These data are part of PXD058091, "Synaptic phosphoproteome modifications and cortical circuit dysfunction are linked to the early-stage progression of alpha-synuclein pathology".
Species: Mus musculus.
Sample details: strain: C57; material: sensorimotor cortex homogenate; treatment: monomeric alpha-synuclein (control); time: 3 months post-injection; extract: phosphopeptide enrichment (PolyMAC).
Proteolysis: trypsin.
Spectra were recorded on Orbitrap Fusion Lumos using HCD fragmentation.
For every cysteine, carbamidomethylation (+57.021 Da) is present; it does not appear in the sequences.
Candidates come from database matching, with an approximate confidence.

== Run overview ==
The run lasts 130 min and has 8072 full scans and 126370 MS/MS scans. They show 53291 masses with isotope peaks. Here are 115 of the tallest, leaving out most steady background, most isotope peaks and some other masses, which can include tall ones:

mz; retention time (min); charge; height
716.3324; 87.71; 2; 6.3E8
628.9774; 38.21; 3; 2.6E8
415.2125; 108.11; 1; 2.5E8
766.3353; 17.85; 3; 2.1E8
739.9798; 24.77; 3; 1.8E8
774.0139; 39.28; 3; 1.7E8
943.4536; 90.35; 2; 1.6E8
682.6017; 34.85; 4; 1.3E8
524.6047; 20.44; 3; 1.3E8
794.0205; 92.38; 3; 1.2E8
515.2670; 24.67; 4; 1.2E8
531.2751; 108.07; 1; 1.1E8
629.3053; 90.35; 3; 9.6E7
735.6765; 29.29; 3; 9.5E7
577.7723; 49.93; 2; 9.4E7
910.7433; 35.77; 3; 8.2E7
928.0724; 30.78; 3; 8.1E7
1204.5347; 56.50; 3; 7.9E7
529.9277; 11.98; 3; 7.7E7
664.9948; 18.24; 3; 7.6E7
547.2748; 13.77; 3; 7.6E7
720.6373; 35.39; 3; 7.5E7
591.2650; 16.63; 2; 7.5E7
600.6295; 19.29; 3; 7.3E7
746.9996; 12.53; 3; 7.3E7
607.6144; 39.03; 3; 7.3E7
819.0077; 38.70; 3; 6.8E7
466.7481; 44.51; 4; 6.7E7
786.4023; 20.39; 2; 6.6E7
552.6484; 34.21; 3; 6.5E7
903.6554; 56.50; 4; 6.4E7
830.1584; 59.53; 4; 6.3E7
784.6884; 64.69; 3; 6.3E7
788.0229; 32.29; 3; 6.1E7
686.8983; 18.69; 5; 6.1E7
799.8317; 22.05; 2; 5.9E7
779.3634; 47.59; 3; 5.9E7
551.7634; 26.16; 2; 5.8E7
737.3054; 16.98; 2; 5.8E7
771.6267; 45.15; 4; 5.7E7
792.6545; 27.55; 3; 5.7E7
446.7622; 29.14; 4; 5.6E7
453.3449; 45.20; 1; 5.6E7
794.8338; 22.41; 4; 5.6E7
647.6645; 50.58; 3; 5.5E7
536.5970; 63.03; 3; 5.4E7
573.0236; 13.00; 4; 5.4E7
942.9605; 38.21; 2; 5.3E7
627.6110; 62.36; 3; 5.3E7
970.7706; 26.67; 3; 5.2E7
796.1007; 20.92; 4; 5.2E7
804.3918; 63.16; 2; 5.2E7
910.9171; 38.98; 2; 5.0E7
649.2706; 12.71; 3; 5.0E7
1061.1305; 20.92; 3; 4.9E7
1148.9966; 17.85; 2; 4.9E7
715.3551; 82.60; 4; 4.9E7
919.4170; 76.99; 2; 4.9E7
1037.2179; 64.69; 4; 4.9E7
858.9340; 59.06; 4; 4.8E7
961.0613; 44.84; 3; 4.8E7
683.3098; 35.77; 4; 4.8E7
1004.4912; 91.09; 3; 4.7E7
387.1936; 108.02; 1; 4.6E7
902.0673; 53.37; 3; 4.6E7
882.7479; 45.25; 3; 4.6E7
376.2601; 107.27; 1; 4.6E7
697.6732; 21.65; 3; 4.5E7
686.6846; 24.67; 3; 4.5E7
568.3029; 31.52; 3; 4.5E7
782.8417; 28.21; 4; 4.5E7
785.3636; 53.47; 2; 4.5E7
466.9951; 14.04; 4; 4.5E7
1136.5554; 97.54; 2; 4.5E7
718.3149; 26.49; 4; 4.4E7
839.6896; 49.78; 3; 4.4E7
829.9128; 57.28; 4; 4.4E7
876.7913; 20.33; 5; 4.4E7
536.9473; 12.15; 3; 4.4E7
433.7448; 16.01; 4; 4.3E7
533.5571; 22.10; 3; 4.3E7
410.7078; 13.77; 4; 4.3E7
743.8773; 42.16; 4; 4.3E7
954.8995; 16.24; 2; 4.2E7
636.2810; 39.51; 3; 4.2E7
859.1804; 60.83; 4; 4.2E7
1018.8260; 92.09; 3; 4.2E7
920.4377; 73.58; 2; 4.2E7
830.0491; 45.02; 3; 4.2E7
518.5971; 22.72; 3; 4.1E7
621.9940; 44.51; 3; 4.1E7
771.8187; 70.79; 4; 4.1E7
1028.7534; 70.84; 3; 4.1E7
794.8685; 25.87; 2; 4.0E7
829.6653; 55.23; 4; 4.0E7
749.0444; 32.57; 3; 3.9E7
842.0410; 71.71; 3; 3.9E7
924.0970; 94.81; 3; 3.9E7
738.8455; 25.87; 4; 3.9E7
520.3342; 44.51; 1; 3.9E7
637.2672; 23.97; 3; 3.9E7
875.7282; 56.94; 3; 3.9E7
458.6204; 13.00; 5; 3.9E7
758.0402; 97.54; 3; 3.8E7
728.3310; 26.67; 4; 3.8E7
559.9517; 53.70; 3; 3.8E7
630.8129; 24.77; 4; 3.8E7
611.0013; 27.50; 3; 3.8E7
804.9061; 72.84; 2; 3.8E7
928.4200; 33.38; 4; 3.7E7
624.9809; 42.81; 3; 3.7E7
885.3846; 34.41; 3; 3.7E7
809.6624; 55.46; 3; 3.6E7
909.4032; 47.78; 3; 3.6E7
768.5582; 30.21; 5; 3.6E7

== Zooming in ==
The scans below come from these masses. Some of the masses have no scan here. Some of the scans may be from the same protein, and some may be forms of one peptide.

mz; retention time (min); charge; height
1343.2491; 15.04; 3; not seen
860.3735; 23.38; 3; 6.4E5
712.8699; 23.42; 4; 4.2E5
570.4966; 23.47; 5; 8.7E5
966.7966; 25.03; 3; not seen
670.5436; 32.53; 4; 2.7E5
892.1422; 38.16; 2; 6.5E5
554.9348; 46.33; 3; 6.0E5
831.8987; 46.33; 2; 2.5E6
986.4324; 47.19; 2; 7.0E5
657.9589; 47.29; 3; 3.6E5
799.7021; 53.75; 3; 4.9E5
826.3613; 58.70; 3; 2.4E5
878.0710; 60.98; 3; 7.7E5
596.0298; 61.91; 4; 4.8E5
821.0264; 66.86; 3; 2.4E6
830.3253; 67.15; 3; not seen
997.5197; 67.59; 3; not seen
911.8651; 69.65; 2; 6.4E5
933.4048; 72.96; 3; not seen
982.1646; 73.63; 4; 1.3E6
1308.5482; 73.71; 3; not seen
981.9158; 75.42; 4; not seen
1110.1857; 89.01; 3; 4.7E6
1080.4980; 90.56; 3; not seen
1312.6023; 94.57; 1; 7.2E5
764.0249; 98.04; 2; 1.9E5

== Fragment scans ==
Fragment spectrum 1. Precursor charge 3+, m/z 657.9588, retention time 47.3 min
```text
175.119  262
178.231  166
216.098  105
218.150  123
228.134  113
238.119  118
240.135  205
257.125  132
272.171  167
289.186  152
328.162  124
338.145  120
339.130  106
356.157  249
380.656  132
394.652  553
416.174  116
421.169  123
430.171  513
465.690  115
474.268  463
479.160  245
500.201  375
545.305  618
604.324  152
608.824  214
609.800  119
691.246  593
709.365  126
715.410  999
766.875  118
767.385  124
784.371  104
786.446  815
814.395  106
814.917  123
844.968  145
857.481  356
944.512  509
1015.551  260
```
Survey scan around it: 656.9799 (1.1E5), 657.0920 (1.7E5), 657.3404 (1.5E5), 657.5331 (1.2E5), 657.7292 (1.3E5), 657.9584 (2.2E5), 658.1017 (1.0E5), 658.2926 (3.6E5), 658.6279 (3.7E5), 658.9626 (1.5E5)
Marked peaks: 715.410 [y8], 786.446 [y9], 545.305 [y6], 691.246 [b7-H3PO4], 944.512 [y11], 474.268 [y5], 857.481 [y10], 1015.551 [y12], 356.157 [b4-H3PO4], 240.135 [internal-APA], 289.186 [y3], 257.125 [internal-AGQ], 328.162 [internal-AGQA], 218.150 [y2], 216.098 [b2]
Best hit: QSS(+79.97)APAS(+79.97)PAASAAGLAGQAAK
ID confidence: 0.85
Competing matches: QS(+79.97)SAPAS(+79.97)PAASAAGLAGQAAK, probability 0.10
Positional isomers that this scan does not fully resolve.

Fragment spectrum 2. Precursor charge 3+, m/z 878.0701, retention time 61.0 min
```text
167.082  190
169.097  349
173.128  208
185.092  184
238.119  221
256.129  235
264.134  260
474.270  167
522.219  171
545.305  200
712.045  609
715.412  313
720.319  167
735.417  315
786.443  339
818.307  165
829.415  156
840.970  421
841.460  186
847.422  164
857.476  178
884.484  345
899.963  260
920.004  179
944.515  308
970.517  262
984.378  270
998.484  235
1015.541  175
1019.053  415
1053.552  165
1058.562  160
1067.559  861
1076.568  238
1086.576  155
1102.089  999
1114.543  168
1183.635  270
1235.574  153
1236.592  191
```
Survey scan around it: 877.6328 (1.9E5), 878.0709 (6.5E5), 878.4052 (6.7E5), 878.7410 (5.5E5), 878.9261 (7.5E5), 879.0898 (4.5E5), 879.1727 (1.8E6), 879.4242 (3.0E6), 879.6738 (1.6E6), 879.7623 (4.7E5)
Marked peaks: 786.443 [y9], 715.412 [y8], 944.515 [y11], 1183.635 [y14], 256.129 [internal-SAP], 238.119 [internal-SAP-H2O], 545.305 [y6], 857.476 [y10], 1015.541 [y12], 522.219 [b9^2], 474.270 [y5], 1053.552 [y24-H3PO4^2], 1086.576 [y13]
Best hit: NFS(+79.97)VGRQSSAPAS(+79.97)PAASAAGLAGQAAK
ID confidence: 0.40
Competing matches: NFSVGRQSS(+79.97)APAS(+79.97)PAASAAGLAGQAAK, probability 0.15; NFS(+79.97)VGRQSS(+79.97)APASPAASAAGLAGQAAK, probability 0.15; NFSVGRQS(+79.97)SAPAS(+79.97)PAASAAGLAGQAAK, probability 0.05
Positional isomers that this scan does not fully resolve.

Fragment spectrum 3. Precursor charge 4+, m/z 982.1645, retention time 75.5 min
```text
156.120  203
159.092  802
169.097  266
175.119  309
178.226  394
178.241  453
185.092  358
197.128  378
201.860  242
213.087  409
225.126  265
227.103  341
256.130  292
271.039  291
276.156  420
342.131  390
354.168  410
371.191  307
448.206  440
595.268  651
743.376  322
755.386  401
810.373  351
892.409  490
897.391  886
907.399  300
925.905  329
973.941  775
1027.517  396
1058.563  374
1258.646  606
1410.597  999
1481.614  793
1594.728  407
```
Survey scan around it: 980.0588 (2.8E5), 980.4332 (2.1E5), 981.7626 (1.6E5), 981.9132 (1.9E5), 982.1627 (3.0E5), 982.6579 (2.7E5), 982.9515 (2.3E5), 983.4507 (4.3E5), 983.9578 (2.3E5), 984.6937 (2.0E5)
Marked peaks: 897.391 [y8], 159.092 [imm(W)], 595.268 [y5], 448.206 [y4], 276.156 [y2], 342.131 [internal-PED], 810.373 [y7]
Best hit: KCTIAGVAY(+79.97)GHVPEPEDYGCSPDEWQSSQFGDEK selected as M+2
ID confidence: 0.25
Competing matches: KCTIAGVAYGHVPEPEDY(+79.97)GCSPDEWQSSQFGDEK selected as M+2, probability 0.15; KCT(+79.97)IAGVAYGHVPEPEDYGCSPDEWQSSQFGDEK selected as M+2, probability 0.15; KCTIAGVAYGHVPEPEDYGCS(+79.97)PDEWQSSQFGDEK selected as M+2, probability 0.05
Positional isomers that this scan does not fully resolve.

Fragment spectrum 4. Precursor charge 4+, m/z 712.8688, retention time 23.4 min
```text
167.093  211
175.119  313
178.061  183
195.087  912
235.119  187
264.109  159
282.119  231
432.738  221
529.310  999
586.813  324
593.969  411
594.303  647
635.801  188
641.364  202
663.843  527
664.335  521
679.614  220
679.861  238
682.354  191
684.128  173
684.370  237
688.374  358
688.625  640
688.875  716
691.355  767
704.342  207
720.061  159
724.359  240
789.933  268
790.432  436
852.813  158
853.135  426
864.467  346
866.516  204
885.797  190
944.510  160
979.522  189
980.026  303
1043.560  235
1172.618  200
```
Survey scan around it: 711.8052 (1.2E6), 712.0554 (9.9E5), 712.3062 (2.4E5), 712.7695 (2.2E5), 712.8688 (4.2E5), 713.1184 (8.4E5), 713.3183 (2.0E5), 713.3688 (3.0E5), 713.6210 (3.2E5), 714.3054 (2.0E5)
Marked peaks: 529.310 [y5], 195.087 [b2], 688.875 [precursor-H3PO4^4+2i], 594.303 [b6], 688.625 [precursor-H3PO4^4+i], 790.432 [b15^2+i], 688.374 [precursor-H3PO4^4], 864.467 [y8], 586.813 [y12-H3PO4^2], 175.119 [y1], 980.026 [y19-H3PO4^2+i], 789.933 [b15^2], 282.119 [b3], 432.738 [y8^2], 167.093 [a2], 1172.618 [y12-H3PO4], 979.522 [y19-H3PO4^2], 635.801 [y12^2], 235.119 [internal-HP], 264.109 [b3-H2O]
Best hit: GHSAQIAKPIRPGQHPAAS(+79.97)PTHPGTVR
ID confidence: 0.90

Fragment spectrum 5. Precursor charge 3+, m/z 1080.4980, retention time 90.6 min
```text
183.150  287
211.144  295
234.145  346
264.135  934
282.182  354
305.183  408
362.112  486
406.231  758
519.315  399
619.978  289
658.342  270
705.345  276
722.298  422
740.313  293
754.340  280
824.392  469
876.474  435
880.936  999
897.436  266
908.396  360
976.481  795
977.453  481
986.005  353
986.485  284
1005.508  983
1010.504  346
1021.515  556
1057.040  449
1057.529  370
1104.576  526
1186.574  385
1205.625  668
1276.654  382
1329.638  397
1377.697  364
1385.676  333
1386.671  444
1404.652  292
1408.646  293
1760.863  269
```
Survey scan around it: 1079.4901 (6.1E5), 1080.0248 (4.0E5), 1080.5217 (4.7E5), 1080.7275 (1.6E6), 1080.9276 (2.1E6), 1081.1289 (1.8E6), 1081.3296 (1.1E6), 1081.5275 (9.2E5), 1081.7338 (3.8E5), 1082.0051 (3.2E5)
Marked peaks: 976.481 [y8], 1404.652 [y14-H3PO4]
Best hit: QSGLGSQCTGLFSTTVLGGSSS(+79.97)APNLQDYAR
ID confidence: 0.20
Competing matches: QSGLGSQCTGLFSTTVLGGSS(+79.97)SAPNLQDYAR, probability 0.20; QSGLGSQCTGLFSTTVLGGS(+79.97)SSAPNLQDYAR, probability 0.10
Positional isomers that this scan does not fully resolve.

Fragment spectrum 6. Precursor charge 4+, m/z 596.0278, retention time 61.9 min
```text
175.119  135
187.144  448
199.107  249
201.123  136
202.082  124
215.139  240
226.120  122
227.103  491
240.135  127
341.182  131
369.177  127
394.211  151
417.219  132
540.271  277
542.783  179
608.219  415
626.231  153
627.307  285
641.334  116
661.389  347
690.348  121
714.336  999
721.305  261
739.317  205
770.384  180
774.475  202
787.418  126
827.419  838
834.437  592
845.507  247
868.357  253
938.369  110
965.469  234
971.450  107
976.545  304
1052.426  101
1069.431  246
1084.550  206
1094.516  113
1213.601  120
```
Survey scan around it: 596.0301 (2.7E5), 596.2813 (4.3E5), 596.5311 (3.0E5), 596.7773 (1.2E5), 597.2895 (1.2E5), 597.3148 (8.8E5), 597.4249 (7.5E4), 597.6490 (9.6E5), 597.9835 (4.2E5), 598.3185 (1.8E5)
Marked peaks: 714.336 [y6], 827.419 [y7], 608.219 [b6-H2O], 627.307 [y5], 540.271 [y4], 721.305 [b14^2], 868.357 [b8], 1069.431 [b10], 1084.550 [y10], 739.317 [b7], 770.384 [b8-H3PO4], 542.783 [y10^2], 626.231 [b6], 201.123 [internal-SL], 175.119 [y1], 202.082 [internal-SN], 1213.601 [y11], 641.334 [b7-H3PO4], 938.369 [b9-NH3], 971.450 [b10-H3PO4]
Best hit: RSS(+79.97)AGSLESNVEGSIISSPHMR
ID confidence: 0.50
Competing matches: RS(+79.97)SAGSLESNVEGSIISSPHMR, probability 0.45
Positional isomers that this scan does not fully resolve.
Probable second peptide in the scan: TLMALGSVAVTK/2 at m/z 595.85, with 215.139 [b2], 417.219 [b4], 661.389 [y7], 774.475 [y8], 845.507 [y9], 976.545 [y10]

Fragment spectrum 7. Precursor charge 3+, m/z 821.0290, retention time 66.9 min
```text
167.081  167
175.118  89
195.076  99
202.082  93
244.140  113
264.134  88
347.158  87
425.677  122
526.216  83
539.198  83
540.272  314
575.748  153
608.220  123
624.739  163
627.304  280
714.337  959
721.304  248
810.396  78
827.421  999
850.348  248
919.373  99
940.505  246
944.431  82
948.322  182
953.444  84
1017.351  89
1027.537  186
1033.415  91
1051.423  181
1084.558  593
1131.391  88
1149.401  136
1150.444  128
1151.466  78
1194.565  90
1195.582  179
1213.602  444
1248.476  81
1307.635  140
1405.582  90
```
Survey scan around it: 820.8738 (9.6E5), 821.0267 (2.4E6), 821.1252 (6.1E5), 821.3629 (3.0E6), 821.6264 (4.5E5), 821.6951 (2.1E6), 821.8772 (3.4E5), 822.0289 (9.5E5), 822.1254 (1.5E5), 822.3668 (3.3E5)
Marked peaks: 827.421 [y7], 714.337 [y6], 1084.558 [y10], 1213.602 [y11], 540.272 [y4], 627.304 [y5], 721.304 [b7-H3PO4], 850.348 [b8-H3PO4], 940.505 [y8], 1027.537 [y9], 948.322 [b8], 1051.423 [b10-H3PO4], 1195.582 [y11-H2O], 624.739 [b11^2], 575.748 [b11-H3PO4^2], 1149.401 [b10], 608.220 [b6-H3PO4], 425.677 [b8-H3PO4^2], 244.140 [b2], 202.082 [internal-SN], 1017.351 [b9-H2O], 175.118 [y1], 1131.391 [b10-H2O], 539.198 [b5], 526.216 [b10-H3PO4^2], 1248.476 [b11], 810.396 [y7-NH3]
Best hit: RSS(+79.97)AGS(+79.97)LESNVEGSIISSPHMR
ID confidence: 0.80
Competing matches: RS(+79.97)SAGS(+79.97)LESNVEGSIISSPHMR, probability 0.15
Positional isomers that this scan does not fully resolve.

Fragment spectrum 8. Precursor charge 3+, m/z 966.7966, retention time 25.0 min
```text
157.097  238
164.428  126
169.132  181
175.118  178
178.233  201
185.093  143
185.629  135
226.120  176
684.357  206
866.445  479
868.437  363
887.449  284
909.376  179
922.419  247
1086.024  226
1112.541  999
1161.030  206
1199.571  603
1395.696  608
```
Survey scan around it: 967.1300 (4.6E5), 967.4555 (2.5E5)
Marked peaks: 1112.541 [y10], 1395.696 [y13], 1199.571 [y11], 866.445 [b8-H3PO4], 157.097 [a2], 1161.030 [b22-H2O^2], 175.118 [y1], 226.120 [internal-PQ], 185.093 [b2]
Best hit: SPSQQRLS(+79.97)PQGQQPVSPQSGSPQQQR selected as M+1
ID confidence: 0.60
Competing matches: SPS(+79.97)QQRLSPQGQQPVSPQSGSPQQQR selected as M+1, probability 0.20; S(+79.97)PSQQRLSPQGQQPVSPQSGSPQQQR selected as M+1, probability 0.10
Positional isomers that this scan does not fully resolve.

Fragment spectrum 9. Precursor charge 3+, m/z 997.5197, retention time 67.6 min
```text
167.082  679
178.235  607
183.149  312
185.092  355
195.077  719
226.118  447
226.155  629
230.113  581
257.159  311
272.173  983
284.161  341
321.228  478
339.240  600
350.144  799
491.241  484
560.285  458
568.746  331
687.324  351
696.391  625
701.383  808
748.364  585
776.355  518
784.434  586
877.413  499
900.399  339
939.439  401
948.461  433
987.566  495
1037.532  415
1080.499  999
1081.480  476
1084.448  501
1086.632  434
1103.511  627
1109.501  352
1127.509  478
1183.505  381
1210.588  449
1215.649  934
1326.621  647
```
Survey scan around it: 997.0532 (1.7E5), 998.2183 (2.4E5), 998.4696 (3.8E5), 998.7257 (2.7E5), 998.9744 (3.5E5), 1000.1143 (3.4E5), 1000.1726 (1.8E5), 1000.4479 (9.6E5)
Marked peaks: 1080.499 [y9], 701.383 [y6], 350.144 [internal-PDH], 226.155 [b2], 696.391 [internal-PKDEIL], 339.240 [b3], 987.566 [b9], 321.228 [b3-H2O], 560.285 [internal-PLPDH], 1086.632 [b10], 257.159 [y2-H2O]
Best hit: KPLPDHVSIVEPKDEILPTT(+79.97)PISEQK
ID confidence: 0.70
Competing matches: KPLPDHVSIVEPKDEILPT(+79.97)TPISEQK, probability 0.15
Positional isomers that this scan does not fully resolve.

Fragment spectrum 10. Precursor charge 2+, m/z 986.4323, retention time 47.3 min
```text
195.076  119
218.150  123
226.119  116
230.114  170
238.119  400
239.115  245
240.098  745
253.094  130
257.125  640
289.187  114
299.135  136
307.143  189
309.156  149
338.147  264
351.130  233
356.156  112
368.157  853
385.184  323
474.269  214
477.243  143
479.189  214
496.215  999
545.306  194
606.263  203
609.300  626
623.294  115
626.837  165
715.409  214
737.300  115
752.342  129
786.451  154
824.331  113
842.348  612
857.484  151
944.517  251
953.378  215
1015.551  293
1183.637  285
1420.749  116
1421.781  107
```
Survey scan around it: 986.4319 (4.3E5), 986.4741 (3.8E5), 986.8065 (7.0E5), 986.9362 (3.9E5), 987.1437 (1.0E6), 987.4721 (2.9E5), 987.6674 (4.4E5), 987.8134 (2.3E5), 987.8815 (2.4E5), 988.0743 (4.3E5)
The same neutral mass as scan 1, at another charge and at about the same time. Shared peaks include scan 1's y3, y5, y6, y8, y9, y10, y11 and y12.
Marked peaks: 257.125 [internal-AGQ], 1015.551 [y12], 1183.637 [y14], 944.517 [y11], 715.409 [y8], 474.269 [y5], 545.306 [y6], 230.114 [internal-AAS], 626.837 [y15-H3PO4^2], 786.451 [y9], 857.484 [y10], 218.150 [y2], 1420.749 [y17-H3PO4], 289.187 [y3], 356.156 [b4-H3PO4]
Best hit: QSS(+79.97)APAS(+79.97)PAASAAGLAGQAAK
ID confidence: 0.70
Competing matches: QS(+79.97)SAPAS(+79.97)PAASAAGLAGQAAK, probability 0.25
Positional isomers that this scan does not fully resolve.

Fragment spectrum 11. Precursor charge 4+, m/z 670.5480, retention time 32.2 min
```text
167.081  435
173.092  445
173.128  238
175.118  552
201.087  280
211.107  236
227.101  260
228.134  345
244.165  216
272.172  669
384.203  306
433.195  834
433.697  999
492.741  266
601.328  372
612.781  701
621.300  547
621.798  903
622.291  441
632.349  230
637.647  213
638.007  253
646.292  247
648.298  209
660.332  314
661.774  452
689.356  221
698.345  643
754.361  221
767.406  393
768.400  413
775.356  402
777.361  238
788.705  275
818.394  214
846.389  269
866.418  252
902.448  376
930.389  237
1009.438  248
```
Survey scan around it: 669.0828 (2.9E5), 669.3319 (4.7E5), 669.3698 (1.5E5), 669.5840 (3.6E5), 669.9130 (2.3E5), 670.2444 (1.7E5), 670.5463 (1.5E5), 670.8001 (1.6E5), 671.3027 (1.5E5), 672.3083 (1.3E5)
Marked peaks: 175.118 [y1], 173.092 [a2], 775.356 [y6], 660.332 [y5], 201.087 [b2], 846.389 [y7]
Best hit: AEGY(+79.97)EKTDDVSEKTSLADQEEVR
ID confidence: 0.30
Competing matches: AEGYEKTDDVS(+79.97)EKTSLADQEEVR, probability 0.10; AEGYEKTDDVSEKTS(+79.97)LADQEEVR, probability 0.10; AEGYEKT(+79.97)DDVSEKTSLADQEEVR, probability 0.10
Positional isomers that this scan does not fully resolve.

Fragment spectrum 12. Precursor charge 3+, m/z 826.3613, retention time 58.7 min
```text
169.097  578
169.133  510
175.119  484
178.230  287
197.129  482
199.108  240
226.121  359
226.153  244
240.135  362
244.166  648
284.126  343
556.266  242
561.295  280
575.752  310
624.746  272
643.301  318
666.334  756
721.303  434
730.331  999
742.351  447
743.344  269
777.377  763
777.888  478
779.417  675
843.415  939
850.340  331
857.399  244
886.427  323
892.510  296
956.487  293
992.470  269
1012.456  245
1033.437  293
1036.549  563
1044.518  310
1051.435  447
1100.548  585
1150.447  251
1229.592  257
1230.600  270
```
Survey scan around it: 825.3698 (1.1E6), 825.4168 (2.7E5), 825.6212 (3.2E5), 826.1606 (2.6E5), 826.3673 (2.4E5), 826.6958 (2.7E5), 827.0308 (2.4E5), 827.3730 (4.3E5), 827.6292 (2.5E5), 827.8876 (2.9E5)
Marked peaks: 730.331 [y6], 843.415 [y7], 666.334 [y6-CH4SO], 779.417 [y7-CH4SO], 1100.548 [y10], 1036.549 [y10-CH4SO], 175.119 [y1], 1051.435 [b10-H3PO4], 721.303 [b7-H3PO4], 850.340 [b8-H3PO4], 886.427 [y16^2], 643.301 [y5], 575.752 [b11-H3PO4^2], 956.487 [y8], 624.746 [b11^2], 1230.600 [y11+i], 1229.592 [y11], 556.266 [y4]
Best hit: RSS(+79.97)AGS(+79.97)LESNVEGSIISSPHM(+15.99)R
ID confidence: 0.35
Competing matches: RS(+79.97)SAGS(+79.97)LESNVEGSIISSPHM(+15.99)R, probability 0.35; RS(+79.97)S(+79.97)AGSLESNVEGSIISSPHM(+15.99)R, probability 0.30
Positional isomers that this scan does not fully resolve.

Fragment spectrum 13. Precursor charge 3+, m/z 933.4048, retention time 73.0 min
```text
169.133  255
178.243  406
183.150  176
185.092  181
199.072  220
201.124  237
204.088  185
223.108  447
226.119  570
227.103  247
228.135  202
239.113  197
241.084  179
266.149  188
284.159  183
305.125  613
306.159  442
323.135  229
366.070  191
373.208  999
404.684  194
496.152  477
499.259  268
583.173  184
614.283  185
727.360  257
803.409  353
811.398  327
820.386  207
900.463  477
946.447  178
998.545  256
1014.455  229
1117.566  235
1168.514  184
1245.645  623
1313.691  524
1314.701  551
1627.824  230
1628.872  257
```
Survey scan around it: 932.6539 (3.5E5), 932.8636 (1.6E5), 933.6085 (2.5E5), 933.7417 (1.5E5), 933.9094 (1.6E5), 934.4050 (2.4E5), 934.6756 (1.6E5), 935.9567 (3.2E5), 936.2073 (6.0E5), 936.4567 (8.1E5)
Marked peaks: 373.208 [y3], 1314.701 [y12+i], 1313.691 [y12], 900.463 [y16^2], 1117.566 [y10], 199.072 [b2], 366.070 [b3]
Best hit: (-17.03)-QSS(+79.97)MDSEGNFNPQPVDTSNITIPEK
ID confidence: 0.60
Competing matches: (-17.03)-QSSMDS(+79.97)EGNFNPQPVDTSNITIPEK, probability 0.20; (-17.03)-QS(+79.97)SMDSEGNFNPQPVDTSNITIPEK, probability 0.10
Positional isomers that this scan does not fully resolve.

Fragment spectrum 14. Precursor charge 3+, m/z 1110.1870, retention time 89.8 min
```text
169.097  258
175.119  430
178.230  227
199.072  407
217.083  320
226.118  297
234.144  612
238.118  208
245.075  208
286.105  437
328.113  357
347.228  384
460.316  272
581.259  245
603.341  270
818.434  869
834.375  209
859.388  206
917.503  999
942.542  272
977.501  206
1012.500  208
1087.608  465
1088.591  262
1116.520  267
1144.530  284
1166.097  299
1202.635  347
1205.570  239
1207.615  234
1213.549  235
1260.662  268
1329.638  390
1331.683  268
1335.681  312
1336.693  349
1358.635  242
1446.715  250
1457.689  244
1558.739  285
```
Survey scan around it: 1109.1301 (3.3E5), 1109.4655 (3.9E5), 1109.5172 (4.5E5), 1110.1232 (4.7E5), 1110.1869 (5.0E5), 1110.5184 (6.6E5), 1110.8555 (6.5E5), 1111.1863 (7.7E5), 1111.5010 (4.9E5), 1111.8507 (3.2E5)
Marked peaks: 917.503 [y8], 818.434 [y7], 1087.608 [y10], 286.105 [b3-H2O], 175.119 [y1], 199.072 [b2-H2O], 217.083 [b2], 603.341 [y5]
Best hit: SESLQQNLLHGYAFS(+79.97)QDENGIVSQSEVIR
ID confidence: 0.35
Competing matches: SES(+79.97)LQQNLLHGYAFSQDENGIVSQSEVIR, probability 0.20; SESLQQNLLHGY(+79.97)AFSQDENGIVSQSEVIR, probability 0.20; S(+79.97)ESLQQNLLHGYAFSQDENGIVSQSEVIR, probability 0.10
Positional isomers that this scan does not fully resolve.

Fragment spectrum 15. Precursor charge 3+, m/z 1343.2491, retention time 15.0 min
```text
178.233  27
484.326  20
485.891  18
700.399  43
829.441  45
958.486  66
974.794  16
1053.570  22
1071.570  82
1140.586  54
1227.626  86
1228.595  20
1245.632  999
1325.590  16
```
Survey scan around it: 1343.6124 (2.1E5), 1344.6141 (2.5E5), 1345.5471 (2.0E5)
Marked peaks: nothing assigned
Best hit: none found

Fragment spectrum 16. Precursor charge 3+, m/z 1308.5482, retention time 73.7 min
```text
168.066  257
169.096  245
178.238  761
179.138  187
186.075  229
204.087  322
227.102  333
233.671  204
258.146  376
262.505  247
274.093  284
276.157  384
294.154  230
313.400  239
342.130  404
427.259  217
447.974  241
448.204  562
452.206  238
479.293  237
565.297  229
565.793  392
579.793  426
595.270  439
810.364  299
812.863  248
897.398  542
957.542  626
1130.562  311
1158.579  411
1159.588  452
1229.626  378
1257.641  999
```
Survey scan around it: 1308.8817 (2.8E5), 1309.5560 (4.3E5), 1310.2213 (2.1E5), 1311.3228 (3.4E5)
Marked peaks: 1257.641 [b12], 448.204 [y4], 897.398 [y8], 1159.588 [b11+i], 595.270 [y5], 579.793 [b11^2], 1158.579 [b11], 342.130 [internal-PED], 276.157 [y2], 258.146 [y2-H2O], 810.364 [y7]
Best hit: KCTIAGVAYGHVPEPEDYGCS(+79.97)PDEWQSSQFGDEK
ID confidence: 0.45
Competing matches: KCTIAGVAYGHVPEPEDY(+79.97)GCSPDEWQSSQFGDEK, probability 0.10
Positional isomers that this scan does not fully resolve.

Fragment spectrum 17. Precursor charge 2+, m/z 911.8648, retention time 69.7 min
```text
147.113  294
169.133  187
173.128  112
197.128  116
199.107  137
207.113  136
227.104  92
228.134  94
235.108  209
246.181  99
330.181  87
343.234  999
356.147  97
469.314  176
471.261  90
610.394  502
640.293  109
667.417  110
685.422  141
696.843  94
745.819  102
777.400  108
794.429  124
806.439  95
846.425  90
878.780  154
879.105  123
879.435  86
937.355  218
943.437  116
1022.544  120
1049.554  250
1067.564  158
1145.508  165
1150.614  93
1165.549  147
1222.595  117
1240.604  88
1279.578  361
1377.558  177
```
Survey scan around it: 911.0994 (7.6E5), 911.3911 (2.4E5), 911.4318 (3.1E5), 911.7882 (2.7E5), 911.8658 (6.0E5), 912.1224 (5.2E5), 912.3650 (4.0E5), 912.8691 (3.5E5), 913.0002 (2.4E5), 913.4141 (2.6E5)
Marked peaks: 343.234 [y3], 610.394 [y6], 147.113 [y1], 235.108 [b2], 169.133 [internal-PV-CO], 1377.558 [y13-H3PO4], 207.113 [a2], 197.128 [internal-PV], 745.819 [y14-H3PO4^2], 246.181 [y2], 330.181 [b3-H2O]
Best hit: FSIGS(+79.97)DEDDS(+79.97)PGLPVK
ID confidence: 0.99

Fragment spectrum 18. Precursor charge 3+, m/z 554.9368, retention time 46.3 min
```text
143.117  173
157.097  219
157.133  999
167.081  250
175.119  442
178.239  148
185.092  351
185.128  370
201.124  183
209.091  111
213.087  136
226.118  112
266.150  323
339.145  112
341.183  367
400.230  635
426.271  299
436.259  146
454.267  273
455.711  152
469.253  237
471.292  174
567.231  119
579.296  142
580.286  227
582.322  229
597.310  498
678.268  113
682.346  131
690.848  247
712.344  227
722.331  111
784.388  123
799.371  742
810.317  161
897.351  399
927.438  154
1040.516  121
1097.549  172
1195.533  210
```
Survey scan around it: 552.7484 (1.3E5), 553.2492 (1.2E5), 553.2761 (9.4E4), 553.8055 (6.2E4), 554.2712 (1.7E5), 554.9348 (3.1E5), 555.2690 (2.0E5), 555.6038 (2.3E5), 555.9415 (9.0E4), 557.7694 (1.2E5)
Marked peaks: 157.133 [a2], 799.371 [y7-H3PO4], 400.230 [y3], 597.310 [y5-H3PO4], 175.119 [y1], 897.351 [y7], 185.128 [b2], 341.183 [internal-PSVG], 185.092 [internal-PS], 454.267 [internal-PSVGL], 167.081 [internal-PS-H2O], 690.848 [y13-H3PO4^2], 469.253 [y4-H3PO4], 712.344 [y6-H3PO4], 157.097 [internal-VG], 1195.533 [y10], 1097.549 [y10-H3PO4], 810.317 [y6], 927.438 [y8-H3PO4], 1040.516 [y9-H3PO4], 567.231 [y4], 678.268 [y5-NH3], 339.145 [y5-H2O^2], 226.118 [internal-PQ]
Best hit: ALPSVGLQSDQS(+79.97)PQR
ID confidence: 0.99

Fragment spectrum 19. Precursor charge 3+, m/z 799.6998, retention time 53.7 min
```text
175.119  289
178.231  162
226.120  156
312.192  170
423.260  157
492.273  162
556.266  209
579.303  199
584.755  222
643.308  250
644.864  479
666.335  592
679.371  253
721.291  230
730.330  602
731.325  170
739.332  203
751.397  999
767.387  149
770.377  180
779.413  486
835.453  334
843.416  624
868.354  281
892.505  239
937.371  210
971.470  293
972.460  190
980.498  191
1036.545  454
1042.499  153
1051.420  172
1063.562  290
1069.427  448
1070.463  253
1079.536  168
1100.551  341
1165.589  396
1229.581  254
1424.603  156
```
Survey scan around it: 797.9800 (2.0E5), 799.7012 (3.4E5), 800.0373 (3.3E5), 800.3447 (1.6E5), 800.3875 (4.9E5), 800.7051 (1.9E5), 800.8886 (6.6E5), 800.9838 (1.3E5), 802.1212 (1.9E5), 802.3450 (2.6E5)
Marked peaks: 843.416 [y7], 730.330 [y6], 666.335 [y6-CH4SO], 779.413 [y7-CH4SO], 1069.427 [b10], 1165.589 [y11-CH4SO], 1100.551 [y10], 175.119 [y1], 868.354 [b8], 1229.581 [y11], 643.308 [y5], 892.505 [y8-CH4SO], 721.291 [b14^2], 584.755 [b11^2], 937.371 [b9-H2O], 556.266 [y4], 579.303 [y5-CH4SO], 770.377 [b8-H3PO4], 1051.420 [b10-H2O]
Best hit: RSSAGS(+79.97)LESNVEGSIISSPHM(+15.99)R
ID confidence: 0.30
Competing matches: RSS(+79.97)AGSLESNVEGSIISSPHM(+15.99)R, probability 0.30; RS(+79.97)SAGSLESNVEGSIISSPHM(+15.99)R, probability 0.30
Positional isomers that this scan does not fully resolve.

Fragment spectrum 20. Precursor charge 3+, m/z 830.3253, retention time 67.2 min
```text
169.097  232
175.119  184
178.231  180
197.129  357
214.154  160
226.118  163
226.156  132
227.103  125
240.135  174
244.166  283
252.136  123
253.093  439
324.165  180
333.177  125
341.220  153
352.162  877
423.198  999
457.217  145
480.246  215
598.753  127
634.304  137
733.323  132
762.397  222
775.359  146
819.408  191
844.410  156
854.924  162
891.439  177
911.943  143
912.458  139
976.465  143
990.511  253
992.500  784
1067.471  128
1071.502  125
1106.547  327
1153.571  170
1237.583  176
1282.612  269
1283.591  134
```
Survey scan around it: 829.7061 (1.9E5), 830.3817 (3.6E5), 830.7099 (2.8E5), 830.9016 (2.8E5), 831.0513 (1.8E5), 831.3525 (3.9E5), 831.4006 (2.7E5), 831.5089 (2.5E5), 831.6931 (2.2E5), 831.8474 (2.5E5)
Marked peaks: nothing assigned
Best hit: unassigned

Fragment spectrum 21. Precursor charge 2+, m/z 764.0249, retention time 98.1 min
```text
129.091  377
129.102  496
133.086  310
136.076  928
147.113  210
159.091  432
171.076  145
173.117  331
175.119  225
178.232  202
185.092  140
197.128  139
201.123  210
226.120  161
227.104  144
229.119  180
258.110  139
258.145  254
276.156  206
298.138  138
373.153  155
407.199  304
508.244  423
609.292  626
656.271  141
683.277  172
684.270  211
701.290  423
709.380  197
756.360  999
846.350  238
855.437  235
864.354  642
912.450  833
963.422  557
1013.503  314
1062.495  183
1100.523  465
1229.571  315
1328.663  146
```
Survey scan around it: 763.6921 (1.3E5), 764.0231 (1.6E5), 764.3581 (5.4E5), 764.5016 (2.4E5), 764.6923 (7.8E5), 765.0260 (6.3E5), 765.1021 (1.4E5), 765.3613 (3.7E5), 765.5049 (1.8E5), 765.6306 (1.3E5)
Marked peaks: nothing assigned
Best hit: unidentified
Part of the spectrum fits: WGEAGAEYVVESTGVFTTMEK/3 at m/z 764.36, with 147.113 [y1], 276.156 [y2], 373.153 [b3], 407.199 [y3], 508.244 [y4], 609.292 [y5], 701.290 [b7], 756.360 [y6], 864.354 [b8], 912.450 [y8], 963.422 [b9], 1013.503 [y9], 1062.495 [b10], 1100.523 [y10], 1229.571 [y11]

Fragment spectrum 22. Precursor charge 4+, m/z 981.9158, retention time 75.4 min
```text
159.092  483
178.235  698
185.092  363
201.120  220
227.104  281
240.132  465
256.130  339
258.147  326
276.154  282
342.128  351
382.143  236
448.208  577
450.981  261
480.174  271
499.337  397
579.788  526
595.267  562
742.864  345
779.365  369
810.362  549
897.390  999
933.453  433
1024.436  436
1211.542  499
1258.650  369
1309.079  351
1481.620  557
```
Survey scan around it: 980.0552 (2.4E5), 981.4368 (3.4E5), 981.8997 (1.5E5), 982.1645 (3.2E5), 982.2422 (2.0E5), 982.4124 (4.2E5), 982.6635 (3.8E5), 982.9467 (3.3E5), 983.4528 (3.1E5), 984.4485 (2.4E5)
Marked peaks: 897.390 [y8], 448.208 [y4], 595.267 [y5], 810.362 [y7], 579.788 [b11^2], 1211.542 [y10], 159.092 [imm(W)], 185.092 [internal-SP], 342.128 [internal-PED], 258.147 [y2-H2O], 276.154 [y2], 227.104 [internal-PE]
Best hit: KCTIAGVAYGHVPEPEDY(+79.97)GCSPDEWQSSQFGDEK selected as M+1
ID confidence: 0.30
Competing matches: KCTIAGVAYGHVPEPEDYGCS(+79.97)PDEWQSSQFGDEK selected as M+1, probability 0.20
Positional isomers that this scan does not fully resolve.

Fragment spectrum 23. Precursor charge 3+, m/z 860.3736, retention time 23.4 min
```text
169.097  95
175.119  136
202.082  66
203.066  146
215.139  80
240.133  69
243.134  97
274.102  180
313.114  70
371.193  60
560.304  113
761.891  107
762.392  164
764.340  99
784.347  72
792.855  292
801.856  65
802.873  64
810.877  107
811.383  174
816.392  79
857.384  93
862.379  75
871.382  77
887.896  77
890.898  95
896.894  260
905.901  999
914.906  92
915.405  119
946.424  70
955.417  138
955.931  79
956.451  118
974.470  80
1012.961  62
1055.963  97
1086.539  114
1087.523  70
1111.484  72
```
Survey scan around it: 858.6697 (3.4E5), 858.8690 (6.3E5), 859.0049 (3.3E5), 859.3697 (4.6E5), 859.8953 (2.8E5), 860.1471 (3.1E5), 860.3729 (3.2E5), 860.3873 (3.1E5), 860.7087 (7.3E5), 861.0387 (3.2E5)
Marked peaks: 905.901 [y19-H3PO4^2], 792.855 [y17-H3PO4^2], 274.102 [internal-TGD], 955.417 [y20-H3PO4^2], 175.119 [y1], 956.451 [y9-H2O], 764.340 [y16-H3PO4^2], 243.134 [b2], 1055.963 [y22-H3PO4^2], 857.384 [y18-H3PO4^2], 215.139 [a2], 974.470 [y9], 202.082 [internal-SN], 371.193 [b3]
Best hit: LEQSNVPEGPGS(+79.97)GTGDESSGPRGER
ID confidence: 0.30
Competing matches: LEQSNVPEGPGSGTGDESS(+79.97)GPRGER, probability 0.20; LEQSNVPEGPGSGT(+79.97)GDESSGPRGER, probability 0.20; LEQSNVPEGPGSGTGDES(+79.97)SGPRGER, probability 0.20
Positional isomers that this scan does not fully resolve.

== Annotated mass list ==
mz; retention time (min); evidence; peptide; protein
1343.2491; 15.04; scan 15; unknown; -
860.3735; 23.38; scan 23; LEQSNVPEGPGS(+79.97)GTGDESSGPRGER (site uncertain); Sptbn2
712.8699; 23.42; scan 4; GHSAQIAKPIRPGQHPAAS(+79.97)PTHPGTVR; Kif5b
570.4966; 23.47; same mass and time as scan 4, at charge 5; GHSAQIAKPIRPGQHPAAS(+79.97)PTHPGTVR; Kif5b
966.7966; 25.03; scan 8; SPSQQRLS(+79.97)PQGQQPVSPQSGSPQQQR selected as M+1 (site uncertain); Syn3
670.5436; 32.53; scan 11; AEGY(+79.97)EKTDDVSEKTSLADQEEVR (only a guess); Atp8a1, if the peptide is right
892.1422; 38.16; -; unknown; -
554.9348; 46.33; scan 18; ALPSVGLQSDQS(+79.97)PQR; Slc4a3
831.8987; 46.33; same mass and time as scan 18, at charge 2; ALPSVGLQSDQS(+79.97)PQR; Slc4a3
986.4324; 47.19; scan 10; QSS(+79.97)APAS(+79.97)PAASAAGLAGQAAK (site uncertain); Camk2g
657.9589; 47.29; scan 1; QSS(+79.97)APAS(+79.97)PAASAAGLAGQAAK (site uncertain); Camk2g
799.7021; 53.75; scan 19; RSSAGS(+79.97)LESNVEGSIISSPHM(+15.99)R (site uncertain); Iqsec1
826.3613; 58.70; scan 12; RSS(+79.97)AGS(+79.97)LESNVEGSIISSPHM(+15.99)R (site uncertain); Iqsec1
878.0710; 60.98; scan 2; NFS(+79.97)VGRQSSAPAS(+79.97)PAASAAGLAGQAAK (site uncertain); Camk2g
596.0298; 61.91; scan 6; RSS(+79.97)AGSLESNVEGSIISSPHMR (site uncertain); Iqsec1
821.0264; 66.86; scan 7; RSS(+79.97)AGS(+79.97)LESNVEGSIISSPHMR (site uncertain); Iqsec1
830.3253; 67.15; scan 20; unknown; -
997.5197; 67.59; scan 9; KPLPDHVSIVEPKDEILPTT(+79.97)PISEQK (site uncertain); Rps3
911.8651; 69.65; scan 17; FSIGS(+79.97)DEDDS(+79.97)PGLPVK; Slc4a3
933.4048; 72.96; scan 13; (-17.03)-QSS(+79.97)MDSEGNFNPQPVDTSNITIPEK (site uncertain); Ryr2
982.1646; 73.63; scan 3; KCTIAGVAY(+79.97)GHVPEPEDYGCSPDEWQSSQFGDEK selected as M+2 (only a guess); Atp8a1, if the peptide is right
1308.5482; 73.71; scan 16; KCTIAGVAYGHVPEPEDYGCS(+79.97)PDEWQSSQFGDEK (only a guess); Atp8a1, if the peptide is right
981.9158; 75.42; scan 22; KCTIAGVAYGHVPEPEDY(+79.97)GCSPDEWQSSQFGDEK selected as M+1 (only a guess); Atp8a1, if the peptide is right
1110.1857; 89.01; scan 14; SESLQQNLLHGYAFS(+79.97)QDENGIVSQSEVIR (site uncertain); Atp8a1
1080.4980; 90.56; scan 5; QSGLGSQCTGLFSTTVLGGSSS(+79.97)APNLQDYAR (only a guess); Ppip5k1, if the peptide is right
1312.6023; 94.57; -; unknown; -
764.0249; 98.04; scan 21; unknown; -

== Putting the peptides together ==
- Scans 1, 2 and 10: 2 peptides of Calcium/calmodulin-dependent protein kinase II gamma (Camk2g, A0A286YCB8). These scans cover residues 119-145 of its 224 residues.
- Scans 17 and 18: 2 peptides of Anion exchange protein 3 (Slc4a3, P16283). These scans cover residues 166-181 and 187-201 of its 1227 residues.